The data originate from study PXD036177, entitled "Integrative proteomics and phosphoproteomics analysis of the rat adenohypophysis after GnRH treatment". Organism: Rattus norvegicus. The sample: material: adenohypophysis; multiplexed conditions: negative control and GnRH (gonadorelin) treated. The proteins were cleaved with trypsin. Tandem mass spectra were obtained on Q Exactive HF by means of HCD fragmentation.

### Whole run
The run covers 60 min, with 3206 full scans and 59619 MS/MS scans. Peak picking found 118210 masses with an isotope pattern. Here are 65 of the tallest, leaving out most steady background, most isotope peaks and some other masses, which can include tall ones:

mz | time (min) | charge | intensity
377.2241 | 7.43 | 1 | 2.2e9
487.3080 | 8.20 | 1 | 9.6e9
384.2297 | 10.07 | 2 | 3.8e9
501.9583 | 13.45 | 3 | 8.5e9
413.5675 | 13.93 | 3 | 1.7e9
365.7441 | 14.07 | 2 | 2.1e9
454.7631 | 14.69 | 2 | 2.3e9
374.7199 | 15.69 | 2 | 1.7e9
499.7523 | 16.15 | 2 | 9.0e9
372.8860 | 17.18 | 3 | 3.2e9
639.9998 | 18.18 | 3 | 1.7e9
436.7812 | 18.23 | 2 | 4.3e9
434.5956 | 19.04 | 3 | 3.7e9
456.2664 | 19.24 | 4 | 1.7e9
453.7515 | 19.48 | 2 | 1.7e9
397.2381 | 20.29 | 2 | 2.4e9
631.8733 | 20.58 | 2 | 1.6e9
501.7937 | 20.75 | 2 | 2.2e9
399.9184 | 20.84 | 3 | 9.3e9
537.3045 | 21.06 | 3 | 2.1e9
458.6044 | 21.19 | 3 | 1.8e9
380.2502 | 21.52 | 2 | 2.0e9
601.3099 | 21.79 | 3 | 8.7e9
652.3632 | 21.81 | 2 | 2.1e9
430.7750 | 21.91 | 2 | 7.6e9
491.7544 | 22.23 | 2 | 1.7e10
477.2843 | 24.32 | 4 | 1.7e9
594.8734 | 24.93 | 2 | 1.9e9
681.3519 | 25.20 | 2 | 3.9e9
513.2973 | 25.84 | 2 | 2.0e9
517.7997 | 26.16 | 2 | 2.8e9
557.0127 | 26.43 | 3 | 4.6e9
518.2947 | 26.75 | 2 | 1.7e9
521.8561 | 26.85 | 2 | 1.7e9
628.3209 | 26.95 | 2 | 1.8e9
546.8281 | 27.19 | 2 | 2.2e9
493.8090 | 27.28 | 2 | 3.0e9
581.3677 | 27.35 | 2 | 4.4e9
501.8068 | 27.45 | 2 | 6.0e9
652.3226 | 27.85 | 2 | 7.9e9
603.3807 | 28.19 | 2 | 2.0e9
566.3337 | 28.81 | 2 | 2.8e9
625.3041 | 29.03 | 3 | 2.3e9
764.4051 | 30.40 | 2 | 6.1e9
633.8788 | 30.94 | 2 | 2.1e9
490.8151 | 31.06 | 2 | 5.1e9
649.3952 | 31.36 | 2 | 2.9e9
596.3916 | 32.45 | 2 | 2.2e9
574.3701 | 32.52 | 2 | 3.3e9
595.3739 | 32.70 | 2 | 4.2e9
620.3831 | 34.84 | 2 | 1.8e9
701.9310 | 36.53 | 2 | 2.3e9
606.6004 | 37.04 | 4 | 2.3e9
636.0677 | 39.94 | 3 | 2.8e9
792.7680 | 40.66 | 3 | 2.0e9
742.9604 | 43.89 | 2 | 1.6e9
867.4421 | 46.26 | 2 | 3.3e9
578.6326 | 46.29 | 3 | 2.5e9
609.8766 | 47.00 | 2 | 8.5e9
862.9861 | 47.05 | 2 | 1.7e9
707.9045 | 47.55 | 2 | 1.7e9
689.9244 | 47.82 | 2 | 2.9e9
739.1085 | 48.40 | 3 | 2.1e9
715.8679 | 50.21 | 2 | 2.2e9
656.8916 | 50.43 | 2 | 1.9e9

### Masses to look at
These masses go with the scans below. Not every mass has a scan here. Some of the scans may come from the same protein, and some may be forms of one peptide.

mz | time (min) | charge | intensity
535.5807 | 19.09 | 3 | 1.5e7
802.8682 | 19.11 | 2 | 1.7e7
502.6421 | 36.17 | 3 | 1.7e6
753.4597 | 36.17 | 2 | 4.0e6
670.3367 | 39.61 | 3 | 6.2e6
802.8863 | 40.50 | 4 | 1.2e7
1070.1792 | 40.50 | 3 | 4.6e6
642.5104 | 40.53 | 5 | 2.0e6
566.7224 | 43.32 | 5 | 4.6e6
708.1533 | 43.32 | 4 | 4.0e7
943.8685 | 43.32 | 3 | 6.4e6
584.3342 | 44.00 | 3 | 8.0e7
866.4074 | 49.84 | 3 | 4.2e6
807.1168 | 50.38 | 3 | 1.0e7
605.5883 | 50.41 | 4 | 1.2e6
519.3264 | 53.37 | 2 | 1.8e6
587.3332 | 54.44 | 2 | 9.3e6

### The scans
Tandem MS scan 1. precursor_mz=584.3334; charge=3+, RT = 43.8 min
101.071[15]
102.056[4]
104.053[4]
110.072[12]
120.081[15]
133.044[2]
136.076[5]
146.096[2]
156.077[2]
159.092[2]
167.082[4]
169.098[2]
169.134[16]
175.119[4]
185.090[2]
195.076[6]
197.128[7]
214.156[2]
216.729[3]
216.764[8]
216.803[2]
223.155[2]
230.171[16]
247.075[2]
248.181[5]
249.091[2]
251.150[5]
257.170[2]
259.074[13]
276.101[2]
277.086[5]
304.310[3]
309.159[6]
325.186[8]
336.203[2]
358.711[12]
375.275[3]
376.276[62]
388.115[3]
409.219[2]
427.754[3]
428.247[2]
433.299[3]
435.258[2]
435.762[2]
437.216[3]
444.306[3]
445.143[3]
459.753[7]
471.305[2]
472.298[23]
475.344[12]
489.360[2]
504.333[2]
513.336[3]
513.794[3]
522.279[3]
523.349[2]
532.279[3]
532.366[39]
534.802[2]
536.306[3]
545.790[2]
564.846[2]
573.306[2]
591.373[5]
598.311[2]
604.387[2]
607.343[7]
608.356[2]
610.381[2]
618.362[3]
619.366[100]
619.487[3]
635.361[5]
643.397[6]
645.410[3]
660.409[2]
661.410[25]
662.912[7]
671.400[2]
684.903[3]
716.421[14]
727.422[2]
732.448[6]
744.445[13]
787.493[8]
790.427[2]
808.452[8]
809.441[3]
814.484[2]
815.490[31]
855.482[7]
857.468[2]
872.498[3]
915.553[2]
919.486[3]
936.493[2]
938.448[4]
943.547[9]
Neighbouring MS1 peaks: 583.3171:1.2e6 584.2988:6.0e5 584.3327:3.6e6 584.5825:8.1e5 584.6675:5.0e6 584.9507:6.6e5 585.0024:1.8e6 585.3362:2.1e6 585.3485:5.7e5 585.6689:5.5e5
Identified fragments:
376.276,y1+ +K(tmt)
475.344,y2+ +V
532.366,y3+ +G
661.410,y4+ +E
808.452,y5+ +M(ox)
472.298,b2+ +(tmt)-EL
619.366,b3+ +F
716.421,b4+ +P
815.490,b5+ +V
943.547,b6+ +Q
643.397,y4-H2O+
744.445,y5-CH4SO+
790.427,y5-H2O+
919.486,y6-NH3+
459.753,y6-H2O++
444.306,a2+
591.373,a3+
787.493,a5+
915.553,a6+
169.134,internal PV-CO
197.128,internal PV
249.091,internal M(ox)E-CO
259.074,internal M(ox)E-H2O
276.101,internal QM(ox)
277.086,internal M(ox)E
325.186,internal PVQ
101.071,Imm-Q
102.056,Imm-E
104.053,Imm-M
120.081,Imm-F
230.171,cleaved tag
Top candidate: (tmt)-ELFPVQM(ox)EGVK(tmt) - secure, 99%
Protein: Translocase of outer mitochondrial membrane 40 (Tomm40, A0ABK0LG66)

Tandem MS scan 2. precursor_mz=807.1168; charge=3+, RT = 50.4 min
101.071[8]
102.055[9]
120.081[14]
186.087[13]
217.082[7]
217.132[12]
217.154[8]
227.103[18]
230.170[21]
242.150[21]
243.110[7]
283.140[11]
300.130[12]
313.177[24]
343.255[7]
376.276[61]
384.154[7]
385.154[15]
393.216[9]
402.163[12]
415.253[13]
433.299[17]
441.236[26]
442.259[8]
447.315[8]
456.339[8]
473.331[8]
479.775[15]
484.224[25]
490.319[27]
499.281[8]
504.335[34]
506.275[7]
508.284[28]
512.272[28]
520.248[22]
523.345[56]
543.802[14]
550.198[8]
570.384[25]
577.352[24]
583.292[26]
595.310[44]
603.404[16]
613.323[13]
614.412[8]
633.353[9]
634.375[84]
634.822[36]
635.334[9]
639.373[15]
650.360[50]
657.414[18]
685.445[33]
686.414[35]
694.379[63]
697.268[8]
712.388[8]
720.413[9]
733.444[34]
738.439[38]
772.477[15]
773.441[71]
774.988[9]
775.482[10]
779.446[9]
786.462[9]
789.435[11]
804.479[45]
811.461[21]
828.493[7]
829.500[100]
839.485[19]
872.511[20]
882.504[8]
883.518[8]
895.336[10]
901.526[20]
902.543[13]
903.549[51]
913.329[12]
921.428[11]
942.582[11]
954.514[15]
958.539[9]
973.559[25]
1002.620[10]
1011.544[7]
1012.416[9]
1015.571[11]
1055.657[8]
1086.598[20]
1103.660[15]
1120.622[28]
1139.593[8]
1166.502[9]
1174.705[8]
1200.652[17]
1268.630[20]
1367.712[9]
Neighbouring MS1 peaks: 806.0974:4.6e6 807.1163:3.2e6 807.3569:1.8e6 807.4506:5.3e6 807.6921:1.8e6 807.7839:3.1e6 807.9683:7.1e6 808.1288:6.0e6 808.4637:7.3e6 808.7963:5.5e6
Identified fragments:
376.276,y1+ +K(tmt)
523.345,y2+ +F
686.414,y3+ +Y
773.441,y4+ +S
872.511,y5+ +V
973.559,y6+ +T
1120.622,y7+ +F
343.255,b1+ +(tmt)-I
456.339,b2+ +I
614.412,b4+ +SA
685.445,b5+ +A
772.477,b6+ +S
901.526,b7+ +E
958.539,b8+ +G
1015.571,b9+ +G
1086.598,b10+ +A
1200.652,b11+ +N
694.379,y10-NH3++
883.518,b7-H2O+
186.087,internal GGA
243.110,internal GAN
300.130,internal GGAN
102.055,Imm-E
120.081,Imm-F
230.170,cleaved tag
Top candidate: (tmt)-IISAASEGGANVFTVSYFK(tmt) - secure, 99%
Protein: Aspartate--tRNA ligase, cytoplasmic (Dars1, P15178)

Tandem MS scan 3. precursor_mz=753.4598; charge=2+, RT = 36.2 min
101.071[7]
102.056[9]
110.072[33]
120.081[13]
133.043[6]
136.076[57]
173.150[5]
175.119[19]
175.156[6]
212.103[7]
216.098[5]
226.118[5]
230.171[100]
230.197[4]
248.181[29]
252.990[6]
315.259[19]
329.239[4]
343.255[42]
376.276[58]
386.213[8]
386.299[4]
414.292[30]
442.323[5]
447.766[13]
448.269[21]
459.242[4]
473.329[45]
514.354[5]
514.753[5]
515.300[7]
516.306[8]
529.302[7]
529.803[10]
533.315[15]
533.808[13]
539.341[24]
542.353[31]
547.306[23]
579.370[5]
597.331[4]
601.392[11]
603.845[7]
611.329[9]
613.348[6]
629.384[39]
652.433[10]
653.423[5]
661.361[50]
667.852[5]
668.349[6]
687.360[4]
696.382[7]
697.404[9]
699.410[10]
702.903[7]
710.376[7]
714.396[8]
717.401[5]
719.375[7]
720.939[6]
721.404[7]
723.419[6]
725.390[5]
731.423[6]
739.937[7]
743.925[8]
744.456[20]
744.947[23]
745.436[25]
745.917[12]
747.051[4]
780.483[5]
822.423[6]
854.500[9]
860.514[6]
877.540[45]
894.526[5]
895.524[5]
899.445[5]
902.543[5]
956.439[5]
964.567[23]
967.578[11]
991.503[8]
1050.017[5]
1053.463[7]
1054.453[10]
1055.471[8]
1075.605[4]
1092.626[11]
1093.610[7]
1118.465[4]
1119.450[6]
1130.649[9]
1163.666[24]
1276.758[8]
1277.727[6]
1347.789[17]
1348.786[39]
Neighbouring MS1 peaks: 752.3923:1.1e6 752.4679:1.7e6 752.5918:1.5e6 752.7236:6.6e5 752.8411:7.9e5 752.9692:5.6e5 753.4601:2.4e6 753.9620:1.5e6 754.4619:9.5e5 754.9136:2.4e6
Identified fragments:
376.276,y1+ +K(tmt)
539.341,y2+ +Y
652.433,y3+ +L
780.483,y4+ +Q
877.540,y5+ +P
964.567,y6+ +S
1092.626,y7+ +Q
1163.666,y8+ +A
343.255,b1+ +(tmt)-L
414.292,b2+ +A
542.353,b3+ +Q
629.384,b4+ +S
854.500,b6+ +PQ
967.578,b7+ +L
1130.649,b8+ +Y
860.514,y5-NH3+
1075.605,y7-NH3+
315.259,a1+
386.299,a2+
514.354,a3+
601.392,a4+
744.456,precursor-H2O++
744.947,precursor-NH3++
101.071,Imm-Q
136.076,Imm-Y
230.171,cleaved tag
Top candidate: (tmt)-LAQSPQLYK(tmt) - secure, 99%
Protein: Aspartate--tRNA ligase, cytoplasmic (Dars1, P15178)

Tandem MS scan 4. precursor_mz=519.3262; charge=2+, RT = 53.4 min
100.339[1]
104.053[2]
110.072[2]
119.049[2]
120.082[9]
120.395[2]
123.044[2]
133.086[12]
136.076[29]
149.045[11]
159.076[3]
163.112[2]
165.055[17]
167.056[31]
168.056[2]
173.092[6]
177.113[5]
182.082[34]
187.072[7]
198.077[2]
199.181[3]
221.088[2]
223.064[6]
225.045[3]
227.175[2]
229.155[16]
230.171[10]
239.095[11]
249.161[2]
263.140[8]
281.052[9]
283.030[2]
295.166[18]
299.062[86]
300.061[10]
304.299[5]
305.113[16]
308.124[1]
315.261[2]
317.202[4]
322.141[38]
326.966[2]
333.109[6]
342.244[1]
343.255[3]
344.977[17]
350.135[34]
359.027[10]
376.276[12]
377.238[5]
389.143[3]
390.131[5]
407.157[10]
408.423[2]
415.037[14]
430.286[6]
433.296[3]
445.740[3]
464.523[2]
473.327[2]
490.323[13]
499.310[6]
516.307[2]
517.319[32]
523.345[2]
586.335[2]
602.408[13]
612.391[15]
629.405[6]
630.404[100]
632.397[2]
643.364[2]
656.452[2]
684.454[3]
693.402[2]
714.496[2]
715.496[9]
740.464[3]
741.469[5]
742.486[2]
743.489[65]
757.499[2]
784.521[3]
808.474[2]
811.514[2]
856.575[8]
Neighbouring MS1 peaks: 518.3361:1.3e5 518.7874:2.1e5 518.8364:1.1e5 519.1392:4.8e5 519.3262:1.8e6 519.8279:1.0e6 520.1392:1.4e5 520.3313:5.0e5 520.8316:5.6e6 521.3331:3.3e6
Identified fragments:
182.082,y1+ +Y
295.166,y2+ +L
317.202,b1+ +(tmt)-S
430.286,b2+ +L
517.319,b3+ +S
630.404,b4+ +L
743.489,b5+ +I
856.575,b6+ +L
499.310,b3-H2O+
612.391,b4-H2O+
602.408,a4+
715.496,a5+
136.076,Imm-Y
230.171,cleaved tag
Top candidate: (tmt)-SLSLILY - probable, 95%
Protein: Vitamin D-binding protein (Gc, P04276) (or a close relative)

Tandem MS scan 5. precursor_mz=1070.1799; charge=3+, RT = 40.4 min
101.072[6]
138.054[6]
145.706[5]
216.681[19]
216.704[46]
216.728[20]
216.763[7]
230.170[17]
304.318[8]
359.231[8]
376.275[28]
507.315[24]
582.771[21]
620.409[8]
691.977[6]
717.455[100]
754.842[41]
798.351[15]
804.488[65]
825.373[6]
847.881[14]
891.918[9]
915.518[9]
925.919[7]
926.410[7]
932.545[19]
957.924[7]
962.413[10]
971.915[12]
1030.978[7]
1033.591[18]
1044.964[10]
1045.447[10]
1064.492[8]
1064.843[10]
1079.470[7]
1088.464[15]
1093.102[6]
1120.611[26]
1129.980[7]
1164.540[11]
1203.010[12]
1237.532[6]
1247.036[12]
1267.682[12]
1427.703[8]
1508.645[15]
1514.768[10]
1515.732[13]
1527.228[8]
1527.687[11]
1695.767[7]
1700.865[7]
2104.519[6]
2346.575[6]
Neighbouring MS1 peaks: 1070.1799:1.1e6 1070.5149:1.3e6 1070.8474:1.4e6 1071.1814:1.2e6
Identified fragments:
376.275,y1+ +K(tmt)
507.315,y2+ +M
620.409,y3+ +L
717.455,y4+ +P
359.231,y4++
804.488,y5+ +S
932.545,y6+ +Q
1033.591,y7+ +T
1120.611,y8+ +S
1267.682,y9+ +F
1427.703,y10+ +C(cam)
1514.768,y11+ +S
1700.865,y13+ +SV
1164.540,b7+
582.771,b7++
1508.645,b10+ +TQD
754.842,b10++
798.351,b11++ +S
847.881,b12++ +V
1044.964,b15++ +SC(cam)F
1088.464,b16++ +S
1203.010,b18++ +TQ
915.518,y6-NH3+
962.413,b14-H2O++
1079.470,b16-H2O++
1129.980,b17-H2O++
1237.532,b19-H2O++
1064.492,precursor-NH3+++
101.072,Imm-Q
230.170,cleaved tag
Top candidate: (tmt)-TLREC(cam)C(cam)DTQDSVSC(cam)FSTQSPLMK(tmt) - secure, 99%
Protein: Vitamin D-binding protein (Gc, P04276)

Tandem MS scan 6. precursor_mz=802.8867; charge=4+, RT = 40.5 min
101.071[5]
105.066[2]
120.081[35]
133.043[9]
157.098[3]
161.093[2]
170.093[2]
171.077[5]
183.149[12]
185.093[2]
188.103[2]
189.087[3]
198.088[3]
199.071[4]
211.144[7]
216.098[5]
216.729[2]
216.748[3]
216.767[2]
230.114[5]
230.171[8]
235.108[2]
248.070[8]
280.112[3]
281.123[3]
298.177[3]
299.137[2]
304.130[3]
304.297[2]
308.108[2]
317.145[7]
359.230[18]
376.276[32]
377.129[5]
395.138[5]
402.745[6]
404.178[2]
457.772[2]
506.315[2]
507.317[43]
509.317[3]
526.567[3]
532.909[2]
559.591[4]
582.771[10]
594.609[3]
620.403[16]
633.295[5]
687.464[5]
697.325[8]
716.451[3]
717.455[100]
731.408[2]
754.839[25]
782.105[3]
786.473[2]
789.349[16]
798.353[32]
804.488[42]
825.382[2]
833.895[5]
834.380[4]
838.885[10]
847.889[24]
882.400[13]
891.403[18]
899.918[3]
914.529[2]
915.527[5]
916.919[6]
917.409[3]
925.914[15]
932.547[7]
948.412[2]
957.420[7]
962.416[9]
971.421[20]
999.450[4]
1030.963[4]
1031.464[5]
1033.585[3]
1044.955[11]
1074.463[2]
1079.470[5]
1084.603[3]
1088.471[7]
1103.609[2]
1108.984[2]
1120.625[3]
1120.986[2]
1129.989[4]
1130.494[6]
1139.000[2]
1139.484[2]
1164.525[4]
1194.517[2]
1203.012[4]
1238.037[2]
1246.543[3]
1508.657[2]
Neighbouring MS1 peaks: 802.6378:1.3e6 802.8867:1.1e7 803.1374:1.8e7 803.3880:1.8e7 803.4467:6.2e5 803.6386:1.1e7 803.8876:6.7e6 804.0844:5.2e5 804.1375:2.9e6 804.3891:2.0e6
Same neutral mass as scan 5, at another charge and at about the same time. Recurring here: that scan's y2+, y3+, y4+, y4++, y5+, y6+, y7+ and y8+.
Identified fragments:
376.276,y1+ +K(tmt)
507.317,y2+ +M
620.403,y3+ +L
717.455,y4+ +P
359.230,y4++
804.488,y5+ +S
402.745,y5++
932.547,y6+ +Q
1033.585,y7+ +T
1120.625,y8+ +S
1164.525,b7+
582.771,b7++
633.295,b8++ +T
697.325,b9++ +Q
1508.657,b10+ +D
754.839,b10++
798.353,b11++ +S
847.889,b12++ +V
891.403,b13++ +S
971.421,b14++ +C(cam)
1044.955,b15++ +F
1088.471,b16++ +S
1139.000,b17++ +T
1246.543,b19++ +QS
786.473,y5-H2O+
914.529,y6-H2O+
457.772,y6-H2O++
1103.609,y8-NH3+
789.349,b11-H2O++
838.885,b12-H2O++
882.400,b13-H2O++
962.416,b14-H2O++
1079.470,b16-H2O++
1129.989,b17-H2O++
1194.517,b18-NH3++
1238.037,b19-NH3++
157.098,internal SP-CO
161.093,internal ST-CO
171.077,internal ST-H2O
183.149,internal PL-CO
185.093,internal SP
188.103,internal QS-CO
189.087,internal ST
198.088,internal QS-H2O
211.144,internal PL
216.098,internal QS
230.114,internal TQ
235.108,internal FS
248.070,internal SC(cam)
280.112,internal C(cam)F-CO
298.177,internal SPL
299.137,internal STQ-H2O
308.108,internal C(cam)F
317.145,internal STQ
377.129,internal SC(cam)F-H2O
395.138,internal SC(cam)F
404.178,internal STQS
101.071,Imm-Q
120.081,Imm-F
133.043,Imm-C(cam)
230.171,cleaved tag
1130.494,b17-H2O++ iso1
Top candidate: (tmt)-TLREC(cam)C(cam)DTQDSVSC(cam)FSTQSPLMK(tmt) - secure, 99%
Protein: Vitamin D-binding protein (Gc, P04276)

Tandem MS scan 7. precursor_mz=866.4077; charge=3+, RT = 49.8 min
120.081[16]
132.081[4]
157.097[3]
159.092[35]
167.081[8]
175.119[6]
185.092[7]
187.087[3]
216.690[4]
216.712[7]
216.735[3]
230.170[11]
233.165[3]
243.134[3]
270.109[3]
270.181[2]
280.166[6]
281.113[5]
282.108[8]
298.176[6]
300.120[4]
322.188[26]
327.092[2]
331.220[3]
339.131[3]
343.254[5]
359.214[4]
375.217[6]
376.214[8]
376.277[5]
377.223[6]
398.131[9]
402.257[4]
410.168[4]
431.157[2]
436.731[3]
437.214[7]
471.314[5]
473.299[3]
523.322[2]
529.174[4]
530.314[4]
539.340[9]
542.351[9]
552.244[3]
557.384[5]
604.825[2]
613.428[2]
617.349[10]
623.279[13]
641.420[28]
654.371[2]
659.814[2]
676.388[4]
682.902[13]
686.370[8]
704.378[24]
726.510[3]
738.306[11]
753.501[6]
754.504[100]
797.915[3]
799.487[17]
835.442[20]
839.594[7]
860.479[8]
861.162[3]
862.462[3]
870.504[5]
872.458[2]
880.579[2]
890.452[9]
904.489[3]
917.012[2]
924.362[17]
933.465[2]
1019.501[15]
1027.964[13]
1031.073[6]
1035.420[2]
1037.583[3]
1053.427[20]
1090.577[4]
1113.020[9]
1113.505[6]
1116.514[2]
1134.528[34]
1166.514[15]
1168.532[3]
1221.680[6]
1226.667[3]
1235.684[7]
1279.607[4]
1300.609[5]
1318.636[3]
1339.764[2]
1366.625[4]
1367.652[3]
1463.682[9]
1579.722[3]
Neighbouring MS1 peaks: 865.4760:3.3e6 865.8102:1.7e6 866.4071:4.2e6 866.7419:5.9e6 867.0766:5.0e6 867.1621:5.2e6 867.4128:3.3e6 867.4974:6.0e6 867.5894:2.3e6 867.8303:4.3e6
Identified fragments:
175.119,y1+ +R
322.188,y2+ +F
437.214,y3+ +D
552.244,y4+ +D
623.279,y5+ +A
738.306,y6+ +D
1053.427,y8+ +EW
1166.514,y9+ +L
1279.607,y10+ +L
1366.625,y11+ +S
1463.682,y12+ +P
331.220,b1+ +(tmt)-T
402.257,b2+ +A
473.299,b3+ +A
530.314,b4+ +G
617.349,b5+ +S
704.378,b6+ +S
890.452,b7+ +W
1019.501,b8+ +E
1134.528,b9+ +D
1035.420,y8-H2O+
686.370,b6-H2O+
872.458,b7-H2O+
1116.514,b9-H2O+
1300.609,b11-H2O+
676.388,a6+
862.462,a7+
280.166,internal PSL-H2O
282.108,internal DPS-H2O
298.176,internal PSL
300.120,internal DPS
431.157,internal WED
120.081,Imm-F
159.092,Imm-W
230.170,cleaved tag
Top candidate: (tmt)-TAAGSSWEDPSLLEWDADDFR - secure, 99%
Protein: RNA-binding protein 42 (Rbm42, Q6AXT7)

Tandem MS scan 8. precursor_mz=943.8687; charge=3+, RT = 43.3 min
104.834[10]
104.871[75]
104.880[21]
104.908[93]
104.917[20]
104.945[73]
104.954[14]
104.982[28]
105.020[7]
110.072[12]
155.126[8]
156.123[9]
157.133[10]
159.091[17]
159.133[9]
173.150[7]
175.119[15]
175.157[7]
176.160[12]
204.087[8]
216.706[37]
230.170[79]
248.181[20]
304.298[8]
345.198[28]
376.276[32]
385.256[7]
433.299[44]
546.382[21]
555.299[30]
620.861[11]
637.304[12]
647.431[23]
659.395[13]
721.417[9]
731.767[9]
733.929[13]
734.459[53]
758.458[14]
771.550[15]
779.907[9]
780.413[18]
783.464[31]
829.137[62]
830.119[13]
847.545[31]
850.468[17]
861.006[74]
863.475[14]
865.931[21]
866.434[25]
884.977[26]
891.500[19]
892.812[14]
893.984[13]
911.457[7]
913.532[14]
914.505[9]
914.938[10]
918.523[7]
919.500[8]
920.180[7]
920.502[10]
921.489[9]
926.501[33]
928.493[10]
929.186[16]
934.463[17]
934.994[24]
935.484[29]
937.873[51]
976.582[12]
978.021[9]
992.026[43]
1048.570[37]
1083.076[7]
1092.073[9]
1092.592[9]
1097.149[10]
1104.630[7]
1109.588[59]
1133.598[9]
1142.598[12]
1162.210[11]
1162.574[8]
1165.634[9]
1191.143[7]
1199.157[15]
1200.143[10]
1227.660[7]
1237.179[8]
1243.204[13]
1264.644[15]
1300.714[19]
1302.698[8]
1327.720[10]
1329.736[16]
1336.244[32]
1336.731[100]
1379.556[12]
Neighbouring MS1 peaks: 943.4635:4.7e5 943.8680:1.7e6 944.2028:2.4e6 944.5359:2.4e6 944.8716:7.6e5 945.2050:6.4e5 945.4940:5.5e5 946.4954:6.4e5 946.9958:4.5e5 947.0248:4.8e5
Identified fragments:
376.276,y1+ +K(tmt)
433.299,y2+ +G
546.382,y3+ +L
647.431,y4+ +T
734.459,y5+ +S
847.545,y6+ +L
976.582,y7+ +E
861.006,y11++
918.523,y12++ +D
1097.149,y13++ +K(tmt)
731.767,y13+++
1243.204,y15++ +YE
829.137,y15+++
345.198,b1+ +(tmt)-D
637.304,b3+ +YE
1109.588,b5+ +K(tmt)D
555.299,b5++
733.929,b6++ +K(tmt)
783.464,b7++ +V
863.475,b8++ +C(cam)
992.026,b10++ +QE
1048.570,b11++ +L
1092.073,b12++ +S
1142.598,b13++ +T
1199.157,b14++ +L
1227.660,b15++ +G
1083.076,b12-H2O++
1133.598,b13-H2O++
937.873,precursor-H2O+++
230.170,cleaved tag
Top candidate: (tmt)-DYEK(tmt)DK(tmt)VC(cam)QELSTLGK(tmt) - secure, 99%
Protein: Vitamin D-binding protein (Gc, P04276)

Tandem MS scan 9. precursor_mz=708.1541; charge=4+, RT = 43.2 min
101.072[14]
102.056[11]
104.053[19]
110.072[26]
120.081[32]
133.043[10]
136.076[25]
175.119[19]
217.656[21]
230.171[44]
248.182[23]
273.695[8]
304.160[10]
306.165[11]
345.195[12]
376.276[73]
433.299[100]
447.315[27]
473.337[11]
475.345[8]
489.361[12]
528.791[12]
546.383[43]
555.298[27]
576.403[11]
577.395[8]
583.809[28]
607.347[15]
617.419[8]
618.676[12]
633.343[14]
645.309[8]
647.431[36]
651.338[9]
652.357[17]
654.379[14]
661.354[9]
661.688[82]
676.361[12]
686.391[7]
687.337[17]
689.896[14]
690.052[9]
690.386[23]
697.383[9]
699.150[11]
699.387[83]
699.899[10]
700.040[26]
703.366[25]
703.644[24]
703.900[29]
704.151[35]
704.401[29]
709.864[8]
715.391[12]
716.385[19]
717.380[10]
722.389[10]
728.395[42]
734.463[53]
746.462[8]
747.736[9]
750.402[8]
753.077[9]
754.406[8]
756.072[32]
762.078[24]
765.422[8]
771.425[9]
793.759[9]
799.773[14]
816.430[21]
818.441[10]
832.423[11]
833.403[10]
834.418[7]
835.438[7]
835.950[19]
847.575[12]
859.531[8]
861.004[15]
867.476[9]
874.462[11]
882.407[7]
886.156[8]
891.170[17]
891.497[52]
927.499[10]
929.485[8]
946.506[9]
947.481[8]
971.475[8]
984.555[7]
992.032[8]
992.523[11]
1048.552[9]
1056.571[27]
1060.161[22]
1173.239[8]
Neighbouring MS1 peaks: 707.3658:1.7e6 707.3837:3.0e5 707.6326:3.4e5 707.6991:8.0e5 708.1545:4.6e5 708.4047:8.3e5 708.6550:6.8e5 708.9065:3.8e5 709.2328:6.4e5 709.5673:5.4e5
The same neutral mass as scan 8, in a different charge state and at about the same time. Shared peaks include scan 8's b5++, b10++, y1+, y2+, y3+, y4+, y5+ and y11++.
Identified fragments:
376.276,y1+ +K(tmt)
433.299,y2+ +G
546.383,y3+ +L
273.695,y3++
647.431,y4+ +T
734.463,y5+ +S
861.004,y11++
345.195,b1+ +(tmt)-D
555.298,b5++
927.499,b9++
618.676,b9+++
992.032,b10++ +E
661.688,b10+++
699.387,b11+++ +L
728.395,b12+++ +S
762.078,b13+++ +T
799.773,b14+++ +L
703.644,precursor-H2O++++
703.900,precursor-NH3++++
101.072,Imm-Q
102.056,Imm-E
133.043,Imm-C(cam)
136.076,Imm-Y
230.171,cleaved tag
704.151,precursor-NH3++++ iso1
704.401,precursor-NH3++++ iso2
Top candidate: (tmt)-DYEK(tmt)DK(tmt)VC(cam)QELSTLGK(tmt) - secure, 99%
Protein: Vitamin D-binding protein (Gc, P04276)

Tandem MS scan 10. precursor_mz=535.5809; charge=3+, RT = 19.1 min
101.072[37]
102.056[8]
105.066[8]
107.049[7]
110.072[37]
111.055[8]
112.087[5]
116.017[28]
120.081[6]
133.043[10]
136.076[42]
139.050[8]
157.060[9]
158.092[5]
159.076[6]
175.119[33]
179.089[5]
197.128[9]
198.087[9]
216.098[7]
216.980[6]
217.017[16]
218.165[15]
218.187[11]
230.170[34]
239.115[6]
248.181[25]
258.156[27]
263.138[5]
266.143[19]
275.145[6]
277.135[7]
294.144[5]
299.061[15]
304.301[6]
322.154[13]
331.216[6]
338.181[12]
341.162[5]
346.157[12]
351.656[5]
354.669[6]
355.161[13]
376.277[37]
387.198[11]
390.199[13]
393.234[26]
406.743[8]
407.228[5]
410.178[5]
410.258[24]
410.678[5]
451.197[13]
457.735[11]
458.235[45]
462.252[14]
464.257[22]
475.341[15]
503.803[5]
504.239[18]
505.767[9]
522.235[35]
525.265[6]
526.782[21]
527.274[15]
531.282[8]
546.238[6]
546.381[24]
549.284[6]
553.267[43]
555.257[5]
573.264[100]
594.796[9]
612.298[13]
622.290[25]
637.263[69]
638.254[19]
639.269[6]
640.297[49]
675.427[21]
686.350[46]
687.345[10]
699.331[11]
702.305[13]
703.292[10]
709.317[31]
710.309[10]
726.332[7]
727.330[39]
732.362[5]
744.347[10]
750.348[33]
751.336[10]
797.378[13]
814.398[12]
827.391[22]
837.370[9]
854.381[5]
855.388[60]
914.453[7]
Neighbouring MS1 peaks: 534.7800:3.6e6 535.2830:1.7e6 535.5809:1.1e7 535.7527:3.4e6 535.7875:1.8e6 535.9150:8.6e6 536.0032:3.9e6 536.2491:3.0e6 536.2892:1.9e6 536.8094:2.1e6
Identified fragments:
175.119,y1+ +R
322.154,y2+ +M(ox)
451.197,y3+ +E
522.235,y4+ +A
637.263,y5+ +D
750.348,y6+ +I
393.234,b1+ +(tmt)-Y
553.267,b2+ +C(cam)
640.297,b3+ +S
727.330,b4+ +S
855.388,b5+ +Q
158.092,y1-NH3+
258.156,y2-CH4SO+
387.198,y3-CH4SO+
458.235,y4-CH4SO+
573.264,y5-CH4SO+
686.350,y6-CH4SO+
622.290,b3-H2O+
709.317,b4-H2O+
837.370,b5-H2O+
525.265,a2+
612.298,a3+
699.331,a4+
827.391,a5+
101.072,Imm-Q
102.056,Imm-E
112.087,Imm-R-NH3
133.043,Imm-C(cam)
136.076,Imm-Y
230.170,cleaved tag
Top candidate: (tmt)-YC(cam)SSQIDAEM(ox)R - secure, 99%
Protein: Vitamin D-binding protein (Gc, P04276)

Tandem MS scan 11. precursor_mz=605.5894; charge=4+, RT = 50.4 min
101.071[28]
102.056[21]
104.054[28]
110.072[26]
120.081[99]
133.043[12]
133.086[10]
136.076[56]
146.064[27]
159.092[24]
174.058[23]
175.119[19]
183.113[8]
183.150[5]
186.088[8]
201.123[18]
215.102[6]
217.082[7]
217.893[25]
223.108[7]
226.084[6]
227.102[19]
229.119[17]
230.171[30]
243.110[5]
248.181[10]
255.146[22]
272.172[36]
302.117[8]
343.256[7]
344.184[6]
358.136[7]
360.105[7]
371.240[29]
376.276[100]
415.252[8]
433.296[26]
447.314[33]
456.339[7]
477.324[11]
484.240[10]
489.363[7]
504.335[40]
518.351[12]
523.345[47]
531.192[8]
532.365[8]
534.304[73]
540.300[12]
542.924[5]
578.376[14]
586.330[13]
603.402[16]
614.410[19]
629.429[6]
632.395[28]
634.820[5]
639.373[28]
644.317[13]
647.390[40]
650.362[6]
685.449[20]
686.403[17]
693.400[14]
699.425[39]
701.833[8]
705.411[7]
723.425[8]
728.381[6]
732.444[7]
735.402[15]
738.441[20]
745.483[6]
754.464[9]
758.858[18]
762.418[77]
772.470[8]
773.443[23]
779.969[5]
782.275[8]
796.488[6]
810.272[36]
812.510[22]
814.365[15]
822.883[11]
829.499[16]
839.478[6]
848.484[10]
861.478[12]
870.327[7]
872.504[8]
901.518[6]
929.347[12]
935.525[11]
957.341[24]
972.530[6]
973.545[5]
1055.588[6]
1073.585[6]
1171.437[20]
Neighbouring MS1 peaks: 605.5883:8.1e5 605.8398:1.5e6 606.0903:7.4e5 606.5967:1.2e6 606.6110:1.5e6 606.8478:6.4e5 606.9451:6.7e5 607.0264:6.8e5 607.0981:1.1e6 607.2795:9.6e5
The same neutral mass as scan 2, at another charge and at about the same time. The peaks in common include that scan's b6+, b7+, y1+, y2+, y3+, y4+, y5+ and y6+.
Identified fragments:
376.276,y1+ +K(tmt)
523.345,y2+ +F
686.403,y3+ +Y
773.443,y4+ +S
872.504,y5+ +V
973.545,y6+ +T
343.256,b1+ +(tmt)-I
456.339,b2+ +I
614.410,b4+ +SA
685.449,b5+ +A
772.470,b6+ +S
901.518,b7+ +E
754.464,b6-H2O+
186.088,internal GGA
243.110,internal GAN
102.056,Imm-E
120.081,Imm-F
136.076,Imm-Y
230.171,cleaved tag
Top candidate: (tmt)-IISAASEGGANVFTVSYFK(tmt) - secure, 99%
Protein: Aspartate--tRNA ligase, cytoplasmic (Dars1, P15178)

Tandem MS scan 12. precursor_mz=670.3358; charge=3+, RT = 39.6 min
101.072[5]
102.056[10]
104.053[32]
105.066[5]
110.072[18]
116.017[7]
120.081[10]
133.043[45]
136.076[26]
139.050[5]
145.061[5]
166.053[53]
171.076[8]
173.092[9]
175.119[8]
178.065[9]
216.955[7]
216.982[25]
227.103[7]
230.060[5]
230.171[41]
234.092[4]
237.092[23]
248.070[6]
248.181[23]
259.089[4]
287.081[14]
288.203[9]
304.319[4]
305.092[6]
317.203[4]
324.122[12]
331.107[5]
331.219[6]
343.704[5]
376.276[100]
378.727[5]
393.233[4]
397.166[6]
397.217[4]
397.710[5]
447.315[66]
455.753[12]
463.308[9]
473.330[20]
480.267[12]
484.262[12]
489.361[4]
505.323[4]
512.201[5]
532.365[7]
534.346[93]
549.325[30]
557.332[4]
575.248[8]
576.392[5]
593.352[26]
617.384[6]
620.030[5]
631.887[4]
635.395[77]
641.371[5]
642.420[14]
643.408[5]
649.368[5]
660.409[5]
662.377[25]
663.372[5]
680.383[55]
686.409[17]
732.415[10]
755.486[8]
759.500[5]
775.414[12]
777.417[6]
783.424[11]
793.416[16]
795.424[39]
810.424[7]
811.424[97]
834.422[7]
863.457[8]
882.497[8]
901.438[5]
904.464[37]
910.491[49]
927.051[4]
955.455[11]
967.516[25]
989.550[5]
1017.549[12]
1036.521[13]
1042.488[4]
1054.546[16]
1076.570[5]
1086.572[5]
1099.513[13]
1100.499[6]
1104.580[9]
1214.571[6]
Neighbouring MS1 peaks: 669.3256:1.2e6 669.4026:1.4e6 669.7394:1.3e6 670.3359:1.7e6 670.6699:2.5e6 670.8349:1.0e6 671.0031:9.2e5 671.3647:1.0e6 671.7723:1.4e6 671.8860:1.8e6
Identified fragments:
376.276,y1+ +K(tmt)
447.315,y2+ +A
534.346,y3+ +S
635.395,y4+ +T
795.424,y5+ +C(cam)
955.455,y6+ +C(cam)
1042.488,y7+ +S
1099.513,y8+ +G
317.203,b1+ +(tmt)-S
480.267,b2+ +Y
593.352,b3+ +L
680.383,b4+ +S
811.424,b5+ +M
910.491,b6+ +V
967.516,b7+ +G
1054.546,b8+ +S
1214.571,b9+ +C(cam)
617.384,y4-H2O+
777.417,y5-H2O+
662.377,b4-H2O+
793.416,b5-H2O+
783.424,a5+
882.497,a6+
145.061,internal GS
230.060,internal SC(cam)-H2O
248.070,internal SC(cam)
287.081,internal GSC(cam)-H2O
305.092,internal GSC(cam)
104.053,Imm-M
133.043,Imm-C(cam)
136.076,Imm-Y
230.171,cleaved tag
Top candidate: (tmt)-SYLSMVGSC(cam)C(cam)TSAK(tmt) - secure, 99%
Protein: Vitamin D-binding protein (Gc, P04276)

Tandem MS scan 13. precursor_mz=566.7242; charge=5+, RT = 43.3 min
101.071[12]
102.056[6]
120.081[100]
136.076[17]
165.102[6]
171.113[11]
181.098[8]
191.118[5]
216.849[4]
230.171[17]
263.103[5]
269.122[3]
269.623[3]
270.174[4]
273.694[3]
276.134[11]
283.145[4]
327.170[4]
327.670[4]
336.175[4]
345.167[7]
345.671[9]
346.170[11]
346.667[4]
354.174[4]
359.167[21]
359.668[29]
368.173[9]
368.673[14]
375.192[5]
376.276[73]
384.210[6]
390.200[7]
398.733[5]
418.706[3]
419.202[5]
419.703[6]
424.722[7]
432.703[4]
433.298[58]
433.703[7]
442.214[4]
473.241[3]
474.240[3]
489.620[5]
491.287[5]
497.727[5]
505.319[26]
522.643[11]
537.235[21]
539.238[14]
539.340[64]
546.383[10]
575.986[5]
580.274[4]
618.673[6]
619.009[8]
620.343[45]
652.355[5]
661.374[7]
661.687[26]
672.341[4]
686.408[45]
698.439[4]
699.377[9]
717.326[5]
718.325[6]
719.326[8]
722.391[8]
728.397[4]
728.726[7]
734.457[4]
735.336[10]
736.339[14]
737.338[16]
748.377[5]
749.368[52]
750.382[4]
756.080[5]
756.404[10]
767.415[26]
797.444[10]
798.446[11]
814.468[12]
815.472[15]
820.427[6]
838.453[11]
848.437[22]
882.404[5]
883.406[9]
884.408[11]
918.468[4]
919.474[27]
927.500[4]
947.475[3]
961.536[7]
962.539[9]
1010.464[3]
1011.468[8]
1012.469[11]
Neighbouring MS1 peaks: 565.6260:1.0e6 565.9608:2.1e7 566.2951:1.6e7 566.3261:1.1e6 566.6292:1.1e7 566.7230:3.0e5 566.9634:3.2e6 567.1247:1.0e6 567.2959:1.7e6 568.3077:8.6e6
Same neutral mass as scan 8, in a different charge state and at about the same time. Shared peaks include that scan's y1+, y2+, y3+ and y5+.
Identified fragments:
376.276,y1+ +K(tmt)
433.298,y2+ +G
546.383,y3+ +L
273.694,y3++
734.457,y5+ +ST
489.620,b6+++
522.643,b7+++ +V
575.986,b8+++ +C(cam)
927.500,b9++ +Q
618.673,b9+++
661.687,b10+++ +E
699.377,b11+++ +L
728.397,b12+++ +S
101.071,Imm-Q
102.056,Imm-E
136.076,Imm-Y
230.171,cleaved tag
619.009,b9+++ iso1
728.726,b12+++ iso1
Top candidate: (tmt)-DYEK(tmt)DK(tmt)VC(cam)QELSTLGK(tmt) - secure, 98%
Protein: Vitamin D-binding protein (Gc, P04276)
Probable second peptide in the scan: (tmt)-C(cam)M(ox)PTFQFYK(tmt), charge 3, m/z 565.96; its peaks: b2+ 537.235, y2+ 539.340, y3+ 686.408, b4+ 735.336, y4+ 814.468, b5+ 882.404, y5+ 961.536, b6+ 1010.464

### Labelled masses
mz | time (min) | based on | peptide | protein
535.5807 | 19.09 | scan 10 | (tmt)-YC(cam)SSQIDAEM(ox)R | Gc
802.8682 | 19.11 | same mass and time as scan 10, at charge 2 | (tmt)-YC(cam)SSQIDAEM(ox)R | Gc
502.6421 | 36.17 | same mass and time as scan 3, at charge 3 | (tmt)-LAQSPQLYK(tmt) | Dars1
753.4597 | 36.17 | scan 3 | (tmt)-LAQSPQLYK(tmt) | Dars1
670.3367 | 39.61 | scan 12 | (tmt)-SYLSMVGSC(cam)C(cam)TSAK(tmt) | Gc
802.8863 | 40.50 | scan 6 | (tmt)-TLREC(cam)C(cam)DTQDSVSC(cam)FSTQSPLMK(tmt) | Gc
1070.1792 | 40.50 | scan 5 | (tmt)-TLREC(cam)C(cam)DTQDSVSC(cam)FSTQSPLMK(tmt) | Gc
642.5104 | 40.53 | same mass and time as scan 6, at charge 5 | (tmt)-TLREC(cam)C(cam)DTQDSVSC(cam)FSTQSPLMK(tmt) | Gc
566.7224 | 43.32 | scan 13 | (tmt)-DYEK(tmt)DK(tmt)VC(cam)QELSTLGK(tmt) | Gc
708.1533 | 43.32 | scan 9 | (tmt)-DYEK(tmt)DK(tmt)VC(cam)QELSTLGK(tmt) | Gc
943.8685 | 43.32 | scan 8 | (tmt)-DYEK(tmt)DK(tmt)VC(cam)QELSTLGK(tmt) | Gc
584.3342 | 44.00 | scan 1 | (tmt)-ELFPVQM(ox)EGVK(tmt) | Tomm40
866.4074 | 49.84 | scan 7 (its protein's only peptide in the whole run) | (tmt)-TAAGSSWEDPSLLEWDADDFR | Rbm42 (rests on one peptide)
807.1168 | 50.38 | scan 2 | (tmt)-IISAASEGGANVFTVSYFK(tmt) | Dars1
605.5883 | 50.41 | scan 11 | (tmt)-IISAASEGGANVFTVSYFK(tmt) | Dars1
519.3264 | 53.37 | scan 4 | (tmt)-SLSLILY | Gc (or a close relative)
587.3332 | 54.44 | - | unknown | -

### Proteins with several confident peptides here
- Scans 2, 3 and 11: 2 peptides of Aspartate--tRNA ligase, cytoplasmic (Dars1, P15178). These scans cover residues 223-241 and 246-254 of its 501 residues.
- Scans 4, 5, 6, 8, 9, 10, 12 and 13: 5 peptides of Vitamin D-binding protein (Gc, P04276). These scans cover residues 22-37, 42-48, 181-194, 371-393 and 461-471 of its 476 residues. 1 of the peptides could also come from a close relative.